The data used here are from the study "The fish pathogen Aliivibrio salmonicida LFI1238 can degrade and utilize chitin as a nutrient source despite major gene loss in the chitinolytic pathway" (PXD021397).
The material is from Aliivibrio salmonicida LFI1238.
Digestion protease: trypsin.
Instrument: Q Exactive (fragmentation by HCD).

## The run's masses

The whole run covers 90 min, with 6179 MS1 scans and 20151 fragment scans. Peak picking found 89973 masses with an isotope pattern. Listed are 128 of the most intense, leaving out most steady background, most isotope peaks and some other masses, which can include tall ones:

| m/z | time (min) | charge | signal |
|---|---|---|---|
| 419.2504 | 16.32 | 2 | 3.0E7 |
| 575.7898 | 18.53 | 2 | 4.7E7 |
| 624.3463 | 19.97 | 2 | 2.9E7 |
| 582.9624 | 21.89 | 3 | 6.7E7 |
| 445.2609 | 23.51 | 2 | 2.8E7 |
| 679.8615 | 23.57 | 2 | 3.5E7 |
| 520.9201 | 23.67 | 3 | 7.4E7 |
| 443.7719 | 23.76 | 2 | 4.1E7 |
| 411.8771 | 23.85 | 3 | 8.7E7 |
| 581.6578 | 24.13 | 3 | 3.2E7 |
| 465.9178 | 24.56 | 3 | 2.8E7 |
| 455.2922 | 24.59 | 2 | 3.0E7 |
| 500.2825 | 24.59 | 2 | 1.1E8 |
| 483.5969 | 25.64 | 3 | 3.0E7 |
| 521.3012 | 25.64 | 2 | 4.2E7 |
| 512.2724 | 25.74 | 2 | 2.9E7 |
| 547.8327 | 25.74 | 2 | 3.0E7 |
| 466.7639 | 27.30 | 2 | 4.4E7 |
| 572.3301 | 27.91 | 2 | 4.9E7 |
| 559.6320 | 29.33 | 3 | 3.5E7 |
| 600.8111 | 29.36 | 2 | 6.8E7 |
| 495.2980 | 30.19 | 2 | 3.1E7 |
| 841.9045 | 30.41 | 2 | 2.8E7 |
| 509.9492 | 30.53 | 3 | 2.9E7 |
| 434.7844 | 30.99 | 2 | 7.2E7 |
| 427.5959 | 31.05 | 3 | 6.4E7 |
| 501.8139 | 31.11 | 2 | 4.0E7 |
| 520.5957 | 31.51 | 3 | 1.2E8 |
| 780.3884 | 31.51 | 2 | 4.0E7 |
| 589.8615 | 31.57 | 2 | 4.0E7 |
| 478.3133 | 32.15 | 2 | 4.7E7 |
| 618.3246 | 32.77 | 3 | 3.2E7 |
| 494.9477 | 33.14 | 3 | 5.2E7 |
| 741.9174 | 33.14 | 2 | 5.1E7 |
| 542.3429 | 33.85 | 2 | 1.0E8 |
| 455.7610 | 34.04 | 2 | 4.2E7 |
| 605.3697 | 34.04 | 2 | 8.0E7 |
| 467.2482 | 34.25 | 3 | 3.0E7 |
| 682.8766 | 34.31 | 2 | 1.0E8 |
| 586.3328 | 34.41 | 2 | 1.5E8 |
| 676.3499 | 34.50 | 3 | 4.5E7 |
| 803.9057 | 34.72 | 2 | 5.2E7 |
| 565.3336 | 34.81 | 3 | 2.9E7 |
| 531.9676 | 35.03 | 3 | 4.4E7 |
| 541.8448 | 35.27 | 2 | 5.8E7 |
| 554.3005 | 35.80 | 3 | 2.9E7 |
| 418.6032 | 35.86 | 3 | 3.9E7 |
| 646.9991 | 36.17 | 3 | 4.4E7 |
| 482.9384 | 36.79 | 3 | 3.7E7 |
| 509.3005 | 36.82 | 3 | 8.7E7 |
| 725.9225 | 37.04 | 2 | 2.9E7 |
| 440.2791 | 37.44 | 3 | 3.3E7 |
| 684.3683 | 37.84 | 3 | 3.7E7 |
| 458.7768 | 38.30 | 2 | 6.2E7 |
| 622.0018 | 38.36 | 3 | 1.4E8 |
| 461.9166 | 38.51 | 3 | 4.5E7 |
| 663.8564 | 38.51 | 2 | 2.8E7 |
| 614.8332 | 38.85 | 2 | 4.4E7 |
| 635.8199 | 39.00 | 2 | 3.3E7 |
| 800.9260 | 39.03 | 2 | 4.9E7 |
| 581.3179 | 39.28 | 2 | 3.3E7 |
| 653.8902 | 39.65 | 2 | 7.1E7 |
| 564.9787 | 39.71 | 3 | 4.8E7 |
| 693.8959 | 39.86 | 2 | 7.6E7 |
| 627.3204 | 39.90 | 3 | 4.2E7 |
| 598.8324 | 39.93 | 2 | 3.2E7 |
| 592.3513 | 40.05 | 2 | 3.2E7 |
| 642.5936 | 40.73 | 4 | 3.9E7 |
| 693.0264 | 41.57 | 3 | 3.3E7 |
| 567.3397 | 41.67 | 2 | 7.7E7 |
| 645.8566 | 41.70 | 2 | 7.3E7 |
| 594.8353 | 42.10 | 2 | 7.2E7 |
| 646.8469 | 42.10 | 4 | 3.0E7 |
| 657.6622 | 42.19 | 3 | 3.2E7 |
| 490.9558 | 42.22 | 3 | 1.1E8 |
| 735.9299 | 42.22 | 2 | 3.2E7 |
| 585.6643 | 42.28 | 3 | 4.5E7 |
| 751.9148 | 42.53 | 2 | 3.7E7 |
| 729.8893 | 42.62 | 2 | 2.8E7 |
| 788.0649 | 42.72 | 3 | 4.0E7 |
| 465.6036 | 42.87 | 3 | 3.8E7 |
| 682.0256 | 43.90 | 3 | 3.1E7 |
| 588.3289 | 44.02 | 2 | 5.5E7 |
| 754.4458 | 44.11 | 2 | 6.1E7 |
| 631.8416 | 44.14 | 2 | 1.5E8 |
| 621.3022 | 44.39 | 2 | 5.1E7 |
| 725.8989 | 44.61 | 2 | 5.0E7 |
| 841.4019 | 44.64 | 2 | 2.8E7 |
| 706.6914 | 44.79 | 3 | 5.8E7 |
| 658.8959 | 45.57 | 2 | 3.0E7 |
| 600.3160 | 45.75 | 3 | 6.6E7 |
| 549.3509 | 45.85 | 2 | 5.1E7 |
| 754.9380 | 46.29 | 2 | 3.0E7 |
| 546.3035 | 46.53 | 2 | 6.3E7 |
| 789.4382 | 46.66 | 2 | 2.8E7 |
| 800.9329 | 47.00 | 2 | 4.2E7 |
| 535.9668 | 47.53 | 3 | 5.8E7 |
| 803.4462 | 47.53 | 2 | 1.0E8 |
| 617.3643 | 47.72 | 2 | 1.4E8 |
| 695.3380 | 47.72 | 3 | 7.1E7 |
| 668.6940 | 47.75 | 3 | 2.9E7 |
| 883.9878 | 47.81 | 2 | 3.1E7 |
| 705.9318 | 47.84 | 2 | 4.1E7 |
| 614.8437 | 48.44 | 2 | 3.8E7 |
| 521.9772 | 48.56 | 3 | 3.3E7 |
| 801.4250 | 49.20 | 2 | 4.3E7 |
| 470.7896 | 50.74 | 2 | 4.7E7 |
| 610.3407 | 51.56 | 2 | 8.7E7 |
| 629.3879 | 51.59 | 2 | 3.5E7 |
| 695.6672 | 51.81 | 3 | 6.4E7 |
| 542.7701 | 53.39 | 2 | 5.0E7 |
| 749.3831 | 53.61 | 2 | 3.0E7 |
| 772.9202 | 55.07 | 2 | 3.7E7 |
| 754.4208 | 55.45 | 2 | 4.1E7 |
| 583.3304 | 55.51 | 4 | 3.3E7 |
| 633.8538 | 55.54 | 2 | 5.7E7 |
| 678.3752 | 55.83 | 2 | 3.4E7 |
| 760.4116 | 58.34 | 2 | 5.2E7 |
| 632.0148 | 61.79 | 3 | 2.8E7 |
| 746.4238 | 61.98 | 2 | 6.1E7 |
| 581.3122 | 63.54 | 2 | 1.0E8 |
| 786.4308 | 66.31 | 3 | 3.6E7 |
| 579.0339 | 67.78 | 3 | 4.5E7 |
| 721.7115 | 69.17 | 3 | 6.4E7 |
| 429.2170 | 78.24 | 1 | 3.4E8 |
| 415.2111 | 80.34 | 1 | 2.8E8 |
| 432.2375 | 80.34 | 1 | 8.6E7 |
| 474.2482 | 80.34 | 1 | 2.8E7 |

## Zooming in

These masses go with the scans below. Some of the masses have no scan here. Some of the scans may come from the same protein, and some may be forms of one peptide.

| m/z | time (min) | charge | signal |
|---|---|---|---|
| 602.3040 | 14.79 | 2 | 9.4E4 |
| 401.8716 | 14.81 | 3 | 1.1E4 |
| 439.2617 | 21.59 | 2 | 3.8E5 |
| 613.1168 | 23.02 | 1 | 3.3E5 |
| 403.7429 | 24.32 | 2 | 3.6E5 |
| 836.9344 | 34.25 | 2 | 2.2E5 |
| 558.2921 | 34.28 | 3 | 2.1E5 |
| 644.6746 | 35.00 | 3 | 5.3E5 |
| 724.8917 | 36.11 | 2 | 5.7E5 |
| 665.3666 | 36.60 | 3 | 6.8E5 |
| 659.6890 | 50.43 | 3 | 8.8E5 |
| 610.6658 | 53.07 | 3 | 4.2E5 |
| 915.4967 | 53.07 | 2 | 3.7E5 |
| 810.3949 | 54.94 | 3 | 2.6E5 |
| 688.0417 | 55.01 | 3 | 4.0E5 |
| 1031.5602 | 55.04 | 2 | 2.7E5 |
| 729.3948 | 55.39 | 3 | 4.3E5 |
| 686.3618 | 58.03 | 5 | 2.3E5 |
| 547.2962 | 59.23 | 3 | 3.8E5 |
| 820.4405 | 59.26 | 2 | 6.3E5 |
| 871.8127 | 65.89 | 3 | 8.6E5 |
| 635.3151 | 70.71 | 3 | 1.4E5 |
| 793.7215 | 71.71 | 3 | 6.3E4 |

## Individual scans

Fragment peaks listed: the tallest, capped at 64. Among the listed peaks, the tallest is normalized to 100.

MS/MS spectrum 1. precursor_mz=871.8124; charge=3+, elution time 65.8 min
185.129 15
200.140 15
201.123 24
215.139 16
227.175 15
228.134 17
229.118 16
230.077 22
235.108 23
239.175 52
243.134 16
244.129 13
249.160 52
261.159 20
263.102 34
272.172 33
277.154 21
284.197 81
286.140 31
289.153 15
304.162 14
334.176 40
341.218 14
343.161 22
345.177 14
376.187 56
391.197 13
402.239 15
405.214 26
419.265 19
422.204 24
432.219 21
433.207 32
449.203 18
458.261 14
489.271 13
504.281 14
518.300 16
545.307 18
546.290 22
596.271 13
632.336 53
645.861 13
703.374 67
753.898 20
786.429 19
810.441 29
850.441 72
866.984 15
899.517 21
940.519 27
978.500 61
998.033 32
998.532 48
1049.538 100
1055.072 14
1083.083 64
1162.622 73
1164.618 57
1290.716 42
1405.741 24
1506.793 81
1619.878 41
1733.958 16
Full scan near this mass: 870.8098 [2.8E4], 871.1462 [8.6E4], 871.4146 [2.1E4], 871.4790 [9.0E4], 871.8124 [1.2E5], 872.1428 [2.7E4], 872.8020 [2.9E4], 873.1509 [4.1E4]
Peptide candidates: unidentified

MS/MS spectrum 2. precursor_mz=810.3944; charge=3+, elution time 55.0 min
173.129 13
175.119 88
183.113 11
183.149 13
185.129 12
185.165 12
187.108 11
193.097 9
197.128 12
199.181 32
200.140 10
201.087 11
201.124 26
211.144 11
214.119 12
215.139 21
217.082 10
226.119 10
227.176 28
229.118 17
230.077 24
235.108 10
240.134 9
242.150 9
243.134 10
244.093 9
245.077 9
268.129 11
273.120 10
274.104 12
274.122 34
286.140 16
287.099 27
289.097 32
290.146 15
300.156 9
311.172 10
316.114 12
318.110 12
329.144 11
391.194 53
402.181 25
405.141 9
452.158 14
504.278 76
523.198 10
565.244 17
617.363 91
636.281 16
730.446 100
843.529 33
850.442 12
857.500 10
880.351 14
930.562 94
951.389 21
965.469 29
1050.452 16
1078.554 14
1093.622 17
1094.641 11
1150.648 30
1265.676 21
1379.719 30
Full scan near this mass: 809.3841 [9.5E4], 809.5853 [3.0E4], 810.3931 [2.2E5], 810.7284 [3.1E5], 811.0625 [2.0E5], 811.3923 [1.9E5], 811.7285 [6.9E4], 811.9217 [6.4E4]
Peptide candidates:
- IC(+57.02)QYAEDAVNDGYSIILLTDR, probability 0.99
Source protein: Glutamate synthase [NADPH] large chain (gltB, B6EKZ4)
Matched peaks: [(175.119, "y1"), (290.146, "y2"), (391.194, "y3"), (504.278, "y4"), (617.363, "y5"), (730.446, "y6"), (843.529, "y7"), (930.562, "y8"), (1093.622, "y9"), (1150.648, "y10"), (1265.676, "y11"), (1379.719, "y12"), (274.122, "b2"), (402.181, "b3"), (565.244, "b4"), (636.281, "b5"), (880.351, "b7"), (951.389, "b8"), (1050.452, "b9"), (273.120, "y2-NH3"), (173.129, "internal SI-CO"), (183.113, "internal SI-H2O"), (197.128, "internal LT-H2O"), (199.181, "internal II-CO"), (201.087, "internal AE"), (201.124, "internal SI"), (214.119, "internal VN"), (215.139, "internal LT"), (217.082, "internal TD"), (227.176, "internal II"), (230.077, "internal ND"), (235.108, "internal YA"), (245.077, "internal ED"), (286.140, "internal DAV"), (287.099, "internal NDG"), (289.097, "internal C(+57.02)Q"), (316.114, "internal AED"), (329.144, "internal VND"), (452.158, "internal C(+57.02)QY"), (523.198, "internal C(+57.02)QYA")]

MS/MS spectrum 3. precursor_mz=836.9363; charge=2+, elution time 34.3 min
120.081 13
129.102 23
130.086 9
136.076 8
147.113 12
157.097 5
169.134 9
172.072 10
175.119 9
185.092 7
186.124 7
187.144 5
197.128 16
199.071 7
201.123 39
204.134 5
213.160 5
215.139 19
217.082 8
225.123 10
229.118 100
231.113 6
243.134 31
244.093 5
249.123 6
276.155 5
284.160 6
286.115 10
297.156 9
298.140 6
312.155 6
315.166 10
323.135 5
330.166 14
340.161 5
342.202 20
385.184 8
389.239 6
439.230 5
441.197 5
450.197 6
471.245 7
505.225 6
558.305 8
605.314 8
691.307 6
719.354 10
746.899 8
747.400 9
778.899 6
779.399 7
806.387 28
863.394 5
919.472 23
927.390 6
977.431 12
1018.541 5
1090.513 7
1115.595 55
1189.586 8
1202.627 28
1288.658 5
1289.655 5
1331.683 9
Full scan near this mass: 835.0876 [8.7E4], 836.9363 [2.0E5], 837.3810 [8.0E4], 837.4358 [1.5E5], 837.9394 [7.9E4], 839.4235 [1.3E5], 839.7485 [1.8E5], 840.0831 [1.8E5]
Peptide candidates:
- VELESPVLSNSELEK, probability 0.99
Source protein: Glutamate synthase [NADPH] large chain (gltB, B6EKZ4)
Matched peaks: [(147.113, "y1"), (276.155, "y2"), (389.239, "y3"), (605.314, "y5"), (719.354, "y6"), (806.387, "y7"), (919.472, "y8"), (1018.541, "y9"), (1115.595, "y10"), (558.305, "y10(2+)"), (1202.627, "y11"), (229.118, "b2"), (342.202, "b3"), (471.245, "b4"), (129.102, "y1-H2O"), (130.086, "y1-NH3"), (201.123, "a2"), (157.097, "internal SP-CO"), (169.134, "internal PV-CO"), (185.092, "internal SP"), (197.128, "internal PV"), (199.071, "internal ES-H2O"), (213.160, "internal VL"), (215.139, "internal EL-CO"), (217.082, "internal ES"), (225.123, "internal EL-H2O"), (243.134, "internal EL"), (284.160, "internal SPV"), (297.156, "internal LSN-H2O"), (312.155, "internal LES-H2O"), (315.166, "internal LSN"), (330.166, "internal LES")]
Probably co-isolated: GNNVVVLGTQWGDEGK (2+, m/z 836.92): b2 172.072, y2 204.134, b3 286.115, b4 385.184, y5 505.225, y6 691.307, y9 977.431, y10 1090.513, y11 1189.586, y12 1288.658

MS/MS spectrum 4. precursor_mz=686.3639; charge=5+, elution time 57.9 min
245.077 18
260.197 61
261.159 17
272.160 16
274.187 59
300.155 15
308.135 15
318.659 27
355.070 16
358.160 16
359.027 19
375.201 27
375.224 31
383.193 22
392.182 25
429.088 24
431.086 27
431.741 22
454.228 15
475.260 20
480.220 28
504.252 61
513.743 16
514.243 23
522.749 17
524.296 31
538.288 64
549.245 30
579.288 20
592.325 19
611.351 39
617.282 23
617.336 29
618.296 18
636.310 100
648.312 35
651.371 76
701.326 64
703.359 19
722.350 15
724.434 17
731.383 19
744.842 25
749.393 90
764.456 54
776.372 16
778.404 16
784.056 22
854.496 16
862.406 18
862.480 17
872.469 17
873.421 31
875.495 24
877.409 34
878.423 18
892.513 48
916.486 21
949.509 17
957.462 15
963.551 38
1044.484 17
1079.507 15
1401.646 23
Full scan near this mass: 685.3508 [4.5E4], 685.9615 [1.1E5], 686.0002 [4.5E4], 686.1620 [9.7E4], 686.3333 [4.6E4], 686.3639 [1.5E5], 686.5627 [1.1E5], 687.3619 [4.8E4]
Peptide candidates:
- HSTPGVGLISPPPHHDIYSIEDLAQLIYDLK via the M+2 peak, probability 0.90
Source protein: Glutamate synthase [NADPH] large chain (gltB, B6EKZ4)
Matched peaks: [(260.197, "y2"), (375.224, "y3"), (538.288, "y4"), (651.371, "y5"), (764.456, "y6"), (892.513, "y7"), (963.551, "y8"), (480.220, "b5"), (579.288, "b6"), (636.310, "b7"), (318.659, "b7(2+)"), (749.393, "b8"), (375.201, "b8(2+)"), (862.480, "b9"), (431.741, "b9(2+)"), (949.509, "b10"), (475.260, "b10(2+)"), (784.056, "b22(3+)"), (875.495, "y7-NH3"), (308.135, "b3-H2O"), (618.296, "b7-H2O"), (731.383, "b8-H2O"), (245.077, "internal ED"), (300.155, "internal DLA"), (358.160, "internal IED"), (392.182, "internal DIY")]

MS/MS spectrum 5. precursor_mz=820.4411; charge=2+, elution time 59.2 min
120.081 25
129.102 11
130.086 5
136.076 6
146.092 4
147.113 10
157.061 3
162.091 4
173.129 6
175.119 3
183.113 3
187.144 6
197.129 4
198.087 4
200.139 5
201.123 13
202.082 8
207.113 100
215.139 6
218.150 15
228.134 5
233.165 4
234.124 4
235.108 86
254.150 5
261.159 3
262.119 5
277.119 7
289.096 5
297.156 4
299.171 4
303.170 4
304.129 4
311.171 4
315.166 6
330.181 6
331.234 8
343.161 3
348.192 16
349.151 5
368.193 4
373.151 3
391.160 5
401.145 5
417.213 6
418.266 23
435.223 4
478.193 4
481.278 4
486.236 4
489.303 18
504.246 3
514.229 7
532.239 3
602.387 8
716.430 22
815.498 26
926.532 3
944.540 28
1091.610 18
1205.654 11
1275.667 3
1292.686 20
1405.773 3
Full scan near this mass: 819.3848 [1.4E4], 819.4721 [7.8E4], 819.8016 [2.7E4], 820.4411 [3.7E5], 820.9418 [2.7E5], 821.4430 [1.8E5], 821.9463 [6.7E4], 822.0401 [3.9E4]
Peptide candidates:
- SFLSNFEVNLASLAK, probability 0.99
Source protein: Glutamate synthase [NADPH] large chain (gltB, B6EKZ4)
Matched peaks: [(147.113, "y1"), (218.150, "y2"), (331.234, "y3"), (418.266, "y4"), (489.303, "y5"), (602.387, "y6"), (716.430, "y7"), (815.498, "y8"), (944.540, "y9"), (1091.610, "y10"), (1205.654, "y11"), (1292.686, "y12"), (1405.773, "y13"), (235.108, "b2"), (348.192, "b3"), (435.223, "b4"), (129.102, "y1-H2O"), (130.086, "y1-NH3"), (200.139, "y2-H2O"), (201.123, "y2-NH3"), (926.532, "y9-H2O"), (1275.667, "y12-NH3"), (330.181, "b3-H2O"), (417.213, "b4-H2O"), (532.239, "b5-NH3"), (207.113, "a2"), (202.082, "internal SN"), (228.134, "internal NL"), (233.165, "internal FL-CO"), (234.124, "internal NF-CO"), (261.159, "internal FL"), (262.119, "internal NF"), (277.119, "internal FE"), (297.156, "internal LSN-H2O"), (299.171, "internal NLA"), (315.166, "internal LSN"), (343.161, "internal EVN"), (349.151, "internal SNF"), (373.151, "internal NFE-H2O"), (391.160, "internal NFE"), (478.193, "internal SNFE"), (120.081, "imm F")]

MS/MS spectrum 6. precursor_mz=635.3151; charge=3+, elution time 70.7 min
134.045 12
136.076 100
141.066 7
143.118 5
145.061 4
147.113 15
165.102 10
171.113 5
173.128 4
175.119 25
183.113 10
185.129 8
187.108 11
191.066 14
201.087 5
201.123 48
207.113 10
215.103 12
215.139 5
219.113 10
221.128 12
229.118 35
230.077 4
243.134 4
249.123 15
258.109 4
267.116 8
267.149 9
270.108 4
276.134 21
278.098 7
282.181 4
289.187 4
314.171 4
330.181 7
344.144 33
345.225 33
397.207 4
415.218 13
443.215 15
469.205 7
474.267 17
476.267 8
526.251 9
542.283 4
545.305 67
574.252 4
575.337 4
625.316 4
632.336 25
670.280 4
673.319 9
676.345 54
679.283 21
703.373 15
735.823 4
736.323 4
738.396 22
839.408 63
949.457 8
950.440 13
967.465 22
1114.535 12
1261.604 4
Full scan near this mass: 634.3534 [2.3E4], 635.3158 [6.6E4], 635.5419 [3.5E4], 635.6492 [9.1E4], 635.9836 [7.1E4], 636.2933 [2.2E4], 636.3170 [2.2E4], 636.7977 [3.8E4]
Peptide candidates:
- VEDVVTFFQYMAEGLR, probability 0.99
Source protein: Glutamate synthase [NADPH] large chain (gltB, B6EKZ4)
Matched peaks: [(175.119, "y1"), (345.225, "y3"), (474.267, "y4"), (545.305, "y5"), (676.345, "y6"), (839.408, "y7"), (967.465, "y8"), (1114.535, "y9"), (1261.604, "y10"), (229.118, "b2"), (344.144, "b3"), (443.215, "b4"), (542.283, "b5"), (949.457, "y8-H2O"), (950.440, "y8-NH3"), (673.319, "y11-NH3(2+)"), (625.316, "b6-H2O"), (201.123, "a2"), (415.218, "a4"), (143.118, "internal GL-CO"), (171.113, "internal GL"), (187.108, "internal DV-CO"), (201.087, "internal AE"), (215.103, "internal DV"), (221.128, "internal TF-CO"), (249.123, "internal TF"), (258.109, "internal AEG"), (276.134, "internal FQ"), (314.171, "internal DVV"), (136.076, "imm Y")]

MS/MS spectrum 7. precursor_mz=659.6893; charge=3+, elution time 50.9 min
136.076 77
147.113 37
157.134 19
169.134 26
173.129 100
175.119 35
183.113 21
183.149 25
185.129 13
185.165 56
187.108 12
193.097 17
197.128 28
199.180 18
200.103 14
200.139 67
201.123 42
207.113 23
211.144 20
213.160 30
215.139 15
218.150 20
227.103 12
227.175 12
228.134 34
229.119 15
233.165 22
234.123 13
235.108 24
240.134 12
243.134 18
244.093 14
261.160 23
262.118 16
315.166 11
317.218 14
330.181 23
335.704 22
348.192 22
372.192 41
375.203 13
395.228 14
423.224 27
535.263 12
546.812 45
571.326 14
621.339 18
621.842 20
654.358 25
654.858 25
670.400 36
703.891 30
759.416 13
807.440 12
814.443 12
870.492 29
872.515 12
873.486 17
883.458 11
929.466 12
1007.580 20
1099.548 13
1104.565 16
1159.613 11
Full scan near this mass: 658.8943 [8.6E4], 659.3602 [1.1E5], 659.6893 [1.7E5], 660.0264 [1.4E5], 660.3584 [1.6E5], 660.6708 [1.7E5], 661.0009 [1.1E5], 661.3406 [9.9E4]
Peptide candidates:
- (-17.03)-QLFAQVTNPPIDPIRER, probability 0.90
Source protein: Glutamate synthase [NADPH] large chain (gltB, B6EKZ4)
Matched peaks: [(175.119, "y1"), (670.400, "y5"), (335.704, "y5(2+)"), (546.812, "y9(2+)"), (654.358, "y11(2+)"), (703.891, "y12(2+)"), (372.192, "b3"), (207.113, "b2-H2O"), (197.128, "a2"), (654.858, "y11(2+) iso1")]

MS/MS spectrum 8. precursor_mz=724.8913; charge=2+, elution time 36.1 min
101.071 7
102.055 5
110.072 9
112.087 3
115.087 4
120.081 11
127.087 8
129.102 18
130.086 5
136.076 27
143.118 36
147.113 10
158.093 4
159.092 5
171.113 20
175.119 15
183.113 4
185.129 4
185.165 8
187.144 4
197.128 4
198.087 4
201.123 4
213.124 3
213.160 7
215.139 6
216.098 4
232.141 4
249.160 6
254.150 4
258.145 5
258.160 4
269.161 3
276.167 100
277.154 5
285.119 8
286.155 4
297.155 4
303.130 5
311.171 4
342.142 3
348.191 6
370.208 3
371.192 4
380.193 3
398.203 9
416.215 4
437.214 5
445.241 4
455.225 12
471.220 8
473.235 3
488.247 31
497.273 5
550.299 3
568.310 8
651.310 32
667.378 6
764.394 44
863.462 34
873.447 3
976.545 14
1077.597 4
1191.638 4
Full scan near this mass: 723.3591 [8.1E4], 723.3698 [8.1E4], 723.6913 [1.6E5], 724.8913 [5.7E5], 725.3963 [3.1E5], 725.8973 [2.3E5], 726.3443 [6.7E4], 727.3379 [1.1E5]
Peptide candidates:
- GLSGGTLVLYPDTR, probability 0.99
Source protein: Glutamate synthase [NADPH] large chain (gltB, B6EKZ4)
Matched peaks: [(175.119, "y1"), (276.167, "y2"), (488.247, "y4"), (651.310, "y5"), (764.394, "y6"), (863.462, "y7"), (976.545, "y8"), (1077.597, "y9"), (1191.638, "y11"), (171.113, "b2"), (258.145, "b3"), (473.235, "b6"), (158.093, "y1-NH3"), (258.160, "y2-H2O"), (471.220, "y4-NH3"), (297.155, "b4-H2O"), (455.225, "b6-H2O"), (568.310, "b7-H2O"), (667.378, "b8-H2O"), (143.118, "a2"), (445.241, "a6"), (183.113, "internal LS-H2O"), (185.165, "internal LV-CO"), (187.144, "internal TL-CO"), (197.128, "internal TL-H2O"), (198.087, "internal GGT-H2O"), (201.123, "internal LS"), (213.160, "internal LV"), (215.139, "internal TL"), (216.098, "internal GGT"), (249.160, "internal LY-CO"), (277.154, "internal LY"), (303.130, "internal SGGT"), (112.087, "imm R-NH3"), (136.076, "imm Y")]

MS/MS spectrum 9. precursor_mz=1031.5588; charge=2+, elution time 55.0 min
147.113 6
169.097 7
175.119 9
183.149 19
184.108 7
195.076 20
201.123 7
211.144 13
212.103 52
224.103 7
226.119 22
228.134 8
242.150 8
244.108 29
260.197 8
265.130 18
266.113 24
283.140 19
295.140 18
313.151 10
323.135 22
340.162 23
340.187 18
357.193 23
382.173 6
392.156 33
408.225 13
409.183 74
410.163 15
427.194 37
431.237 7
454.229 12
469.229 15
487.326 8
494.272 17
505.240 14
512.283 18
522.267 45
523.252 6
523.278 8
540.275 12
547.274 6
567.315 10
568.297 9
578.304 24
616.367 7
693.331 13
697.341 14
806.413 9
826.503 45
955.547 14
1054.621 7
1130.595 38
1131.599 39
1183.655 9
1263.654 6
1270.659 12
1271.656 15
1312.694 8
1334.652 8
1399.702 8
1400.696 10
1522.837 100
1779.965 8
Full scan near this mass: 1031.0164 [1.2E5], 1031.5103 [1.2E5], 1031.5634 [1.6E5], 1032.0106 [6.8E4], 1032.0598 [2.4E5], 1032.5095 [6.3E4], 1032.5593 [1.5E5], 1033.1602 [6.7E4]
Peptide candidates:
- NPAGSIPLEEVEPIENILK, probability 0.99
Source protein: Glutamate synthase [NADPH] large chain (gltB, B6EKZ4)
Matched peaks: [(147.113, "y1"), (260.197, "y2"), (487.326, "y4"), (616.367, "y5"), (826.503, "y7"), (955.547, "y8"), (1054.621, "y9"), (1183.655, "y10"), (1312.694, "y11"), (1522.837, "y13"), (1779.965, "y16"), (212.103, "b2"), (283.140, "b3"), (340.162, "b4"), (427.194, "b5"), (540.275, "b6"), (195.076, "b2-NH3"), (265.130, "b3-H2O"), (266.113, "b3-NH3"), (323.135, "b4-NH3"), (409.183, "b5-H2O"), (410.163, "b5-NH3"), (522.267, "b6-H2O"), (523.252, "b6-NH3"), (184.108, "a2"), (512.283, "a6"), (169.097, "internal PA"), (183.149, "internal IP-CO"), (201.123, "internal SI"), (211.144, "internal IP"), (226.119, "internal PAG"), (228.134, "internal NI"), (313.151, "internal PAGS"), (340.187, "internal PLE"), (454.229, "internal PIEN"), (469.229, "internal PLEE"), (567.315, "internal PIENI"), (568.297, "internal PLEEV"), (697.341, "internal PLEEVE")]
Probably co-isolated: WGLLQEGM(+15.99)PNLLDFQQR (2+, m/z 1031.01): y1 175.119, b2 244.108, b3 357.193, y3 431.237, y4 578.304, y5 693.331, y6 806.413, y9 1130.595, y11 1334.652

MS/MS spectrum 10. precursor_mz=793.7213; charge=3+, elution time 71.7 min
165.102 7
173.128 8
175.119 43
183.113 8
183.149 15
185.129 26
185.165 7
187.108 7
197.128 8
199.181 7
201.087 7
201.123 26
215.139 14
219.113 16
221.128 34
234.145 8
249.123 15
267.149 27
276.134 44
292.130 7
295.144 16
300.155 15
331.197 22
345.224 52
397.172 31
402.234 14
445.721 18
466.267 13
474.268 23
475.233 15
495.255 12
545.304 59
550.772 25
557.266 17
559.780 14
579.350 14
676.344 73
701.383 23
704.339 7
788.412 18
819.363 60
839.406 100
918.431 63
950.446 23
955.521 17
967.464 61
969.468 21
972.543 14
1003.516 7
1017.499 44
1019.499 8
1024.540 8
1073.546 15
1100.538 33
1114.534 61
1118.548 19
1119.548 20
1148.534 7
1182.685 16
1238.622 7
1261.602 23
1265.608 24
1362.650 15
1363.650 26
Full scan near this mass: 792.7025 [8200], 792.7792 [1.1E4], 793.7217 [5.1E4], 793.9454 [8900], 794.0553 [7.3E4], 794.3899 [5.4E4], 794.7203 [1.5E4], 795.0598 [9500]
Relative to scan 6, this peptide measures about 475.22 Da heavier. Shared peaks include that scan's y3, y4, y5, y6, y7, y8, y9 and y10. Moved by the same mass: scan 6's b2 to 704.339 (b6 here), b3 to 819.363 (b7 here), b4 to 918.431 (b8 here), b5 to 1017.499 (b9 here).
Peptide candidates:
- FDGRVEDVVTFFQYMAEGLR, probability 0.99
Source protein: Glutamate synthase [NADPH] large chain (gltB, B6EKZ4)
Matched peaks: [(175.119, "y1"), (345.224, "y3"), (474.268, "y4"), (545.304, "y5"), (676.344, "y6"), (839.406, "y7"), (967.464, "y8"), (1114.534, "y9"), (1261.602, "y10"), (1362.650, "y11"), (704.339, "b6"), (819.363, "b7"), (918.431, "b8"), (1017.499, "b9"), (1118.548, "b10"), (559.780, "b10(2+)"), (1265.608, "b11"), (950.446, "y8-NH3"), (475.233, "y8-H2O(2+)"), (1100.538, "b10-H2O"), (550.772, "b10-H2O(2+)"), (292.130, "a3"), (173.128, "internal VT-CO"), (183.113, "internal VT-H2O"), (201.087, "internal AE"), (201.123, "internal VT"), (221.128, "internal TF-CO"), (249.123, "internal TF"), (267.149, "internal FF-CO"), (276.134, "internal FQ"), (295.144, "internal FF"), (300.155, "internal EGL"), (1119.548, "b10 iso1")]

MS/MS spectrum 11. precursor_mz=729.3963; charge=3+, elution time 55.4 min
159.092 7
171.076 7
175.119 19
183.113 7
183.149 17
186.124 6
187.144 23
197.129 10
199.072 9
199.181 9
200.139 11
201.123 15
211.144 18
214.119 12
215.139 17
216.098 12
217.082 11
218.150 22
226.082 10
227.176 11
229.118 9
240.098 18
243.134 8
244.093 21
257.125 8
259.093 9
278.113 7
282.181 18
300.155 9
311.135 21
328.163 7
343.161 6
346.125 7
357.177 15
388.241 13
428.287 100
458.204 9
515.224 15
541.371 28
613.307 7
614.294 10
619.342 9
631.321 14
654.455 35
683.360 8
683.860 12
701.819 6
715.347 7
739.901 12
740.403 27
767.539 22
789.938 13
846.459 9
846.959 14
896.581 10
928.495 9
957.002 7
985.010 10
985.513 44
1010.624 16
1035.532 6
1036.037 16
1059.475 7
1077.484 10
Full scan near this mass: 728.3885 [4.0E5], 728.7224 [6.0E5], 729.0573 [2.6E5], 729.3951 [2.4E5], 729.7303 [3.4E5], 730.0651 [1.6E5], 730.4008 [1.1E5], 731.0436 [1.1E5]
Peptide candidates:
- QQAFGVTSEEVNEIILPLAK, probability 0.99
Source protein: Glutamate synthase [NADPH] large chain (gltB, B6EKZ4)
Matched peaks: [(218.150, "y2"), (428.287, "y4"), (541.371, "y5"), (654.455, "y6"), (767.539, "y7"), (896.581, "y8"), (1010.624, "y9"), (257.125, "b2"), (328.163, "b3"), (631.321, "b6"), (1077.484, "b10"), (200.139, "y2-H2O"), (201.123, "y2-NH3"), (240.098, "b2-NH3"), (311.135, "b3-NH3"), (458.204, "b4-NH3"), (515.224, "b5-NH3"), (613.307, "b6-H2O"), (614.294, "b6-NH3"), (715.347, "b7-NH3"), (1059.475, "b10-H2O"), (183.149, "internal LP-CO"), (186.124, "internal VN-CO"), (199.072, "internal SE-H2O"), (199.181, "internal II-CO"), (211.144, "internal LP"), (214.119, "internal VN"), (215.139, "internal EI-CO"), (216.098, "internal NE-CO"), (217.082, "internal SE"), (226.082, "internal NE-H2O"), (227.176, "internal II"), (229.118, "internal EV"), (243.134, "internal EI"), (244.093, "internal NE"), (259.093, "internal EE"), (282.181, "internal PLA"), (343.161, "internal EVN"), (346.125, "internal SEE"), (357.177, "internal NEI")]

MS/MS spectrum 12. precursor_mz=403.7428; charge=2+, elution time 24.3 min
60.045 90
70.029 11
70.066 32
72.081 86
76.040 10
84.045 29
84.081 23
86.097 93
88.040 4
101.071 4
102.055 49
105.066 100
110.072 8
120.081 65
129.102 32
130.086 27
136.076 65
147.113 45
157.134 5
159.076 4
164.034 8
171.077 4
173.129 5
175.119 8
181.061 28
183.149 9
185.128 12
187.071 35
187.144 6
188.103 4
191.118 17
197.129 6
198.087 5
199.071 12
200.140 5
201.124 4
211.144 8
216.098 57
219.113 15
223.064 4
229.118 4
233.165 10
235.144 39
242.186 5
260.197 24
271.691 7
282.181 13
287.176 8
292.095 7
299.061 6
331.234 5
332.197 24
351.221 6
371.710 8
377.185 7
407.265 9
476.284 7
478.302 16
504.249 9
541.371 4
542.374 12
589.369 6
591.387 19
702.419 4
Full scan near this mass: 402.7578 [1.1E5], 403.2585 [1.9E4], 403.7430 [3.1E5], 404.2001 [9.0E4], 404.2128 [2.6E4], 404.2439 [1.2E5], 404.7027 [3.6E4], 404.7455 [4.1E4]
Peptide candidates:
- SQLAFIK, probability 0.99
Source protein: Glutamate synthase [NADPH] large chain (gltB, B6EKZ4)
Matched peaks: [(147.113, "y1"), (260.197, "y2"), (407.265, "y3"), (478.302, "y4"), (591.387, "y5"), (216.098, "b2"), (129.102, "y1-H2O"), (130.086, "y1-NH3"), (242.186, "y2-H2O"), (702.419, "y6-NH3"), (198.087, "b2-H2O"), (199.071, "b2-NH3"), (60.045, "a1"), (188.103, "a2"), (332.197, "internal LAF"), (84.045, "imm Q-NH3"), (84.081, "imm K-NH3"), (86.097, "imm L/I"), (101.071, "imm Q"), (120.081, "imm F")]

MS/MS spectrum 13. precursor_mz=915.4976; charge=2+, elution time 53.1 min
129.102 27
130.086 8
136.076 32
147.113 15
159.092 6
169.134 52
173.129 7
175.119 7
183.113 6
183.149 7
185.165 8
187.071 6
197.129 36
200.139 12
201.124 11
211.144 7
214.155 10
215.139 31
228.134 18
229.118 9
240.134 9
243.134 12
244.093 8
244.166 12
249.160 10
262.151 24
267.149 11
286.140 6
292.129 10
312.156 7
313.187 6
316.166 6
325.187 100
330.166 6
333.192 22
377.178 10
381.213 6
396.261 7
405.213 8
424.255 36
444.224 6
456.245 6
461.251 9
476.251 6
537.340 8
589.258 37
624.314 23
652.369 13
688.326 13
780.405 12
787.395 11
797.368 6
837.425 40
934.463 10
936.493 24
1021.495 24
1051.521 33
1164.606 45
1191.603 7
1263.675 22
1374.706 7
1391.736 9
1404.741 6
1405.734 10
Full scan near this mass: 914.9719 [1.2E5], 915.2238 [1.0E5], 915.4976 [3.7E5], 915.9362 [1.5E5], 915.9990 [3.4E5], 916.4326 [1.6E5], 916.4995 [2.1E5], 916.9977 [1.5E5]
Peptide candidates:
- EIPVQVLDVGGVYQWK, probability 0.99
Source protein: Glutamate synthase [NADPH] large chain (gltB, B6EKZ4)
Matched peaks: [(147.113, "y1"), (333.192, "y2"), (461.251, "y3"), (624.314, "y4"), (780.405, "y6"), (837.425, "y7"), (936.493, "y8"), (1051.521, "y9"), (1164.606, "y10"), (1263.675, "y11"), (1391.736, "y12"), (243.134, "b2"), (129.102, "y1-H2O"), (130.086, "y1-NH3"), (316.166, "y2-NH3"), (444.224, "y3-NH3"), (1374.706, "y12-NH3"), (215.139, "a2"), (313.187, "internal VGGV"), (325.187, "internal PVQ"), (424.255, "internal PVQV"), (456.245, "internal QVLD"), (537.340, "internal PVQVL"), (652.369, "internal PVQVLD"), (136.076, "imm Y"), (159.092, "imm W")]
Probably co-isolated: YLQALGVSADQISIVSYGEEKPLVLGQTAEDYAK (4+, m/z 914.72): y3 381.213, b3 405.213, b4 476.251, y7 797.368, y13 1404.741

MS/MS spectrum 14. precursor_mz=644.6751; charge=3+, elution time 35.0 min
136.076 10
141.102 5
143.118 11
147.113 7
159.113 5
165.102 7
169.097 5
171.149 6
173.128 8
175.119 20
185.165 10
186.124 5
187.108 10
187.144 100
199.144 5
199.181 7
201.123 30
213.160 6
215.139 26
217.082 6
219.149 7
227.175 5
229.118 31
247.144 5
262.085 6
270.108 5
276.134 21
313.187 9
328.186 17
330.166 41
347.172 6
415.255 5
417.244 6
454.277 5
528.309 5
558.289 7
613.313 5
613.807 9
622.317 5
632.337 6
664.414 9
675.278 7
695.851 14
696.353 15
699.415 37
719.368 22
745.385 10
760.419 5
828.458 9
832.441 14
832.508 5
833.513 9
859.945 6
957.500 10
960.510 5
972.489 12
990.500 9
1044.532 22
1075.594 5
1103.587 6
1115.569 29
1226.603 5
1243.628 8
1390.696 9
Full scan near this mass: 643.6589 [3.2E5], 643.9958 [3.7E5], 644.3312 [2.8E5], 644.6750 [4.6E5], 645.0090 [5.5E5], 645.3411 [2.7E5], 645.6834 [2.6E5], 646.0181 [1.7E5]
Peptide candidates:
- TLDIVFQASEEPGKLER, probability 0.99
Source protein: Glutamate synthase [NADPH] large chain (gltB, B6EKZ4)
Matched peaks: [(175.119, "y1"), (417.244, "y3"), (699.415, "y6"), (828.458, "y7"), (957.500, "y8"), (1044.532, "y9"), (1115.569, "y10"), (558.289, "y10(2+)"), (1243.628, "y11"), (622.317, "y11(2+)"), (1390.696, "y12"), (695.851, "y12(2+)"), (745.385, "y13(2+)"), (215.139, "b2"), (330.166, "b3"), (528.309, "y4-NH3"), (1226.603, "y11-NH3"), (613.313, "y11-H2O(2+)"), (613.807, "y11-NH3(2+)"), (187.144, "a2"), (185.165, "internal IV-CO"), (186.124, "internal GK"), (201.123, "internal LD-CO"), (213.160, "internal IV"), (217.082, "internal SE"), (219.149, "internal VF-CO"), (229.118, "internal LD"), (247.144, "internal VF"), (276.134, "internal FQ"), (328.186, "internal DIV"), (347.172, "internal FQA"), (696.353, "y12(2+) iso1")]
Probably co-isolated: NM(+15.99)VENAFQFPAPIHAVK (3+, m/z 643.66): y1 147.113, b2 262.085, y4 454.277, y6 664.414, b6 675.278, y8 832.508

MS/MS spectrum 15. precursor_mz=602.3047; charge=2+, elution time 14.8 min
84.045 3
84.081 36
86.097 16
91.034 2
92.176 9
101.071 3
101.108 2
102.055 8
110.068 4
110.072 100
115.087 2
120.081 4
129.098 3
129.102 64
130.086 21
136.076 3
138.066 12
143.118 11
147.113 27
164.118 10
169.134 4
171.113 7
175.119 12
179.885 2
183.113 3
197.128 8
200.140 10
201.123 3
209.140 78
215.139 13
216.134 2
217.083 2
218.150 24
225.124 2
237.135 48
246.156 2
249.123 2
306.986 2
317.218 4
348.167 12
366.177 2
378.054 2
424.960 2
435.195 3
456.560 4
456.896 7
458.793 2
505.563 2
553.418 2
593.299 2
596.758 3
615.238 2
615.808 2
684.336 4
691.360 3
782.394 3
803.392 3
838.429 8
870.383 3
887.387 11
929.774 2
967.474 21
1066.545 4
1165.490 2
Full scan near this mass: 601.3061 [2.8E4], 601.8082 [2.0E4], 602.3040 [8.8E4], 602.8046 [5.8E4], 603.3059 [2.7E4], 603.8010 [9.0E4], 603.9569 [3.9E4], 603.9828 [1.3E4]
Peptide candidates:
- HVEFTGSEVAK, probability 0.99
Source protein: Glutamate synthase [NADPH] large chain (gltB, B6EKZ4)
Matched peaks: [(147.113, "y1"), (218.150, "y2"), (317.218, "y3"), (691.360, "y7"), (838.429, "y8"), (967.474, "y9"), (1066.545, "y10"), (237.135, "b2"), (366.177, "b3"), (887.387, "b8"), (129.102, "y1-H2O"), (130.086, "y1-NH3"), (200.140, "y2-H2O"), (201.123, "y2-NH3"), (348.167, "b3-H2O"), (435.195, "b8-H2O(2+)"), (209.140, "a2"), (593.299, "parent-H2O(2+)"), (143.118, "internal VA-CO"), (171.113, "internal VA"), (217.083, "internal SE"), (249.123, "internal FT"), (84.045, "imm E-H2O"), (84.081, "imm K-NH3"), (101.108, "imm K"), (102.055, "imm E"), (110.072, "imm H"), (120.081, "imm F")]

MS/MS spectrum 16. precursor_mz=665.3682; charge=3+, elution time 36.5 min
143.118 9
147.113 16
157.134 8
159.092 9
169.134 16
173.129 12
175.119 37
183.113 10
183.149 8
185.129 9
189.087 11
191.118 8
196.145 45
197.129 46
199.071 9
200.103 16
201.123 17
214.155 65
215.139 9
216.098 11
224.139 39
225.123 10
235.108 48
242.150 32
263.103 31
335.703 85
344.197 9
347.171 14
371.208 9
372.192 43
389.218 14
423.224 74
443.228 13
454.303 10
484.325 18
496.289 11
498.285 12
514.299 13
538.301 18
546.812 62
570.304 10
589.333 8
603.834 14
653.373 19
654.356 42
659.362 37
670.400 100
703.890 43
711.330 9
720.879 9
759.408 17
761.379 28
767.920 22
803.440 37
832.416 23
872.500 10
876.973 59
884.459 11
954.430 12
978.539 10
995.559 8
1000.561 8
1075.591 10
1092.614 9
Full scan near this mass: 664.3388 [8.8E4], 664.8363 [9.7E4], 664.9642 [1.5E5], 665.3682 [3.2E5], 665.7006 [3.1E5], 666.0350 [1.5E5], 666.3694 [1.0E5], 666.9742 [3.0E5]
Against scan 7, the neutral mass is about 17.04 Da heavier. The peaks in common include scan 7's y1, y5, y5(2+), y9(2+), y11(2+) and y12(2+).
Peptide candidates:
- QLFAQVTNPPIDPIRER, probability 0.99
Source protein: Glutamate synthase [NADPH] large chain (gltB, B6EKZ4)
Matched peaks: [(175.119, "y1"), (670.400, "y5"), (335.703, "y5(2+)"), (995.559, "y8"), (498.285, "y8(2+)"), (1092.614, "y9"), (546.812, "y9(2+)"), (603.834, "y10(2+)"), (654.356, "y11(2+)"), (703.890, "y12(2+)"), (767.920, "y13(2+)"), (803.440, "y14(2+)"), (876.973, "y15(2+)"), (242.150, "b2"), (389.218, "b3"), (653.373, "y5-NH3"), (978.539, "y8-NH3"), (1075.591, "y9-NH3"), (538.301, "y9-NH3(2+)"), (759.408, "y13-NH3(2+)"), (224.139, "b2-H2O"), (225.123, "b2-NH3"), (371.208, "b3-H2O"), (372.192, "b3-NH3"), (443.228, "b4-NH3"), (570.304, "b5-H2O"), (884.459, "b8-H2O"), (214.155, "a2"), (659.362, "parent-H2O(3+)"), (173.129, "internal VT-CO"), (183.113, "internal VT-H2O"), (200.103, "internal AQ"), (201.123, "internal VT"), (216.098, "internal TN"), (347.171, "internal FAQ"), (423.224, "internal PPID"), (496.289, "internal PIRE")]

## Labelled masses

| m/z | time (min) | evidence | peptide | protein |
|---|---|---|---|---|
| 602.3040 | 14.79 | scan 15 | HVEFTGSEVAK | gltB |
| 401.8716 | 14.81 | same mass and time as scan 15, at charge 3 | HVEFTGSEVAK | gltB |
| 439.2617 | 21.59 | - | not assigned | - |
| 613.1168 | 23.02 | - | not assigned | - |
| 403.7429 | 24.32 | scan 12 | SQLAFIK | gltB |
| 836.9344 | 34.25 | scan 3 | VELESPVLSNSELEK | gltB |
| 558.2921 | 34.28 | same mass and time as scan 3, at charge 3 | VELESPVLSNSELEK | gltB |
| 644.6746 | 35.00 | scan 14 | TLDIVFQASEEPGKLER | gltB |
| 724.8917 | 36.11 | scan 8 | GLSGGTLVLYPDTR | gltB |
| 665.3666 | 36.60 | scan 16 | QLFAQVTNPPIDPIRER | gltB |
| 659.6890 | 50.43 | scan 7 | (-17.03)-QLFAQVTNPPIDPIRER | gltB |
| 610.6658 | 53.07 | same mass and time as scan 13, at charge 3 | EIPVQVLDVGGVYQWK | gltB |
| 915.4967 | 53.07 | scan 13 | EIPVQVLDVGGVYQWK | gltB |
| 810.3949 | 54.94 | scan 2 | IC(+57.02)QYAEDAVNDGYSIILLTDR | gltB |
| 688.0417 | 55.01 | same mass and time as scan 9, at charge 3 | NPAGSIPLEEVEPIENILK | gltB |
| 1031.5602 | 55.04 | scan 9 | NPAGSIPLEEVEPIENILK | gltB |
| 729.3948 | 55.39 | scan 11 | QQAFGVTSEEVNEIILPLAK | gltB |
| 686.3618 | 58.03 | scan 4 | HSTPGVGLISPPPHHDIYSIEDLAQLIYDLK via the M+2 peak | gltB |
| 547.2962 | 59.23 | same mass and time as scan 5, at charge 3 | SFLSNFEVNLASLAK | gltB |
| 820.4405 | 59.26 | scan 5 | SFLSNFEVNLASLAK | gltB |
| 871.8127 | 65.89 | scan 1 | not assigned | - |
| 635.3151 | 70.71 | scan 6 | VEDVVTFFQYMAEGLR | gltB |
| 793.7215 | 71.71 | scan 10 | FDGRVEDVVTFFQYMAEGLR | gltB |

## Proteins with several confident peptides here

- Scans 2, 3, 4, 5, 6, 7, 8, 9, 10, 11, 12, 13, 14, 15 and 16: 14 peptides of Glutamate synthase [NADPH] large chain (gltB, B6EKZ4). These scans cover residues 473-492, 523-539, 565-579, 592-608, 613-633, 795-810, 857-882, 989-1019, 1159-1178, 1331-1344 and 1462-1487 of its 1515 residues.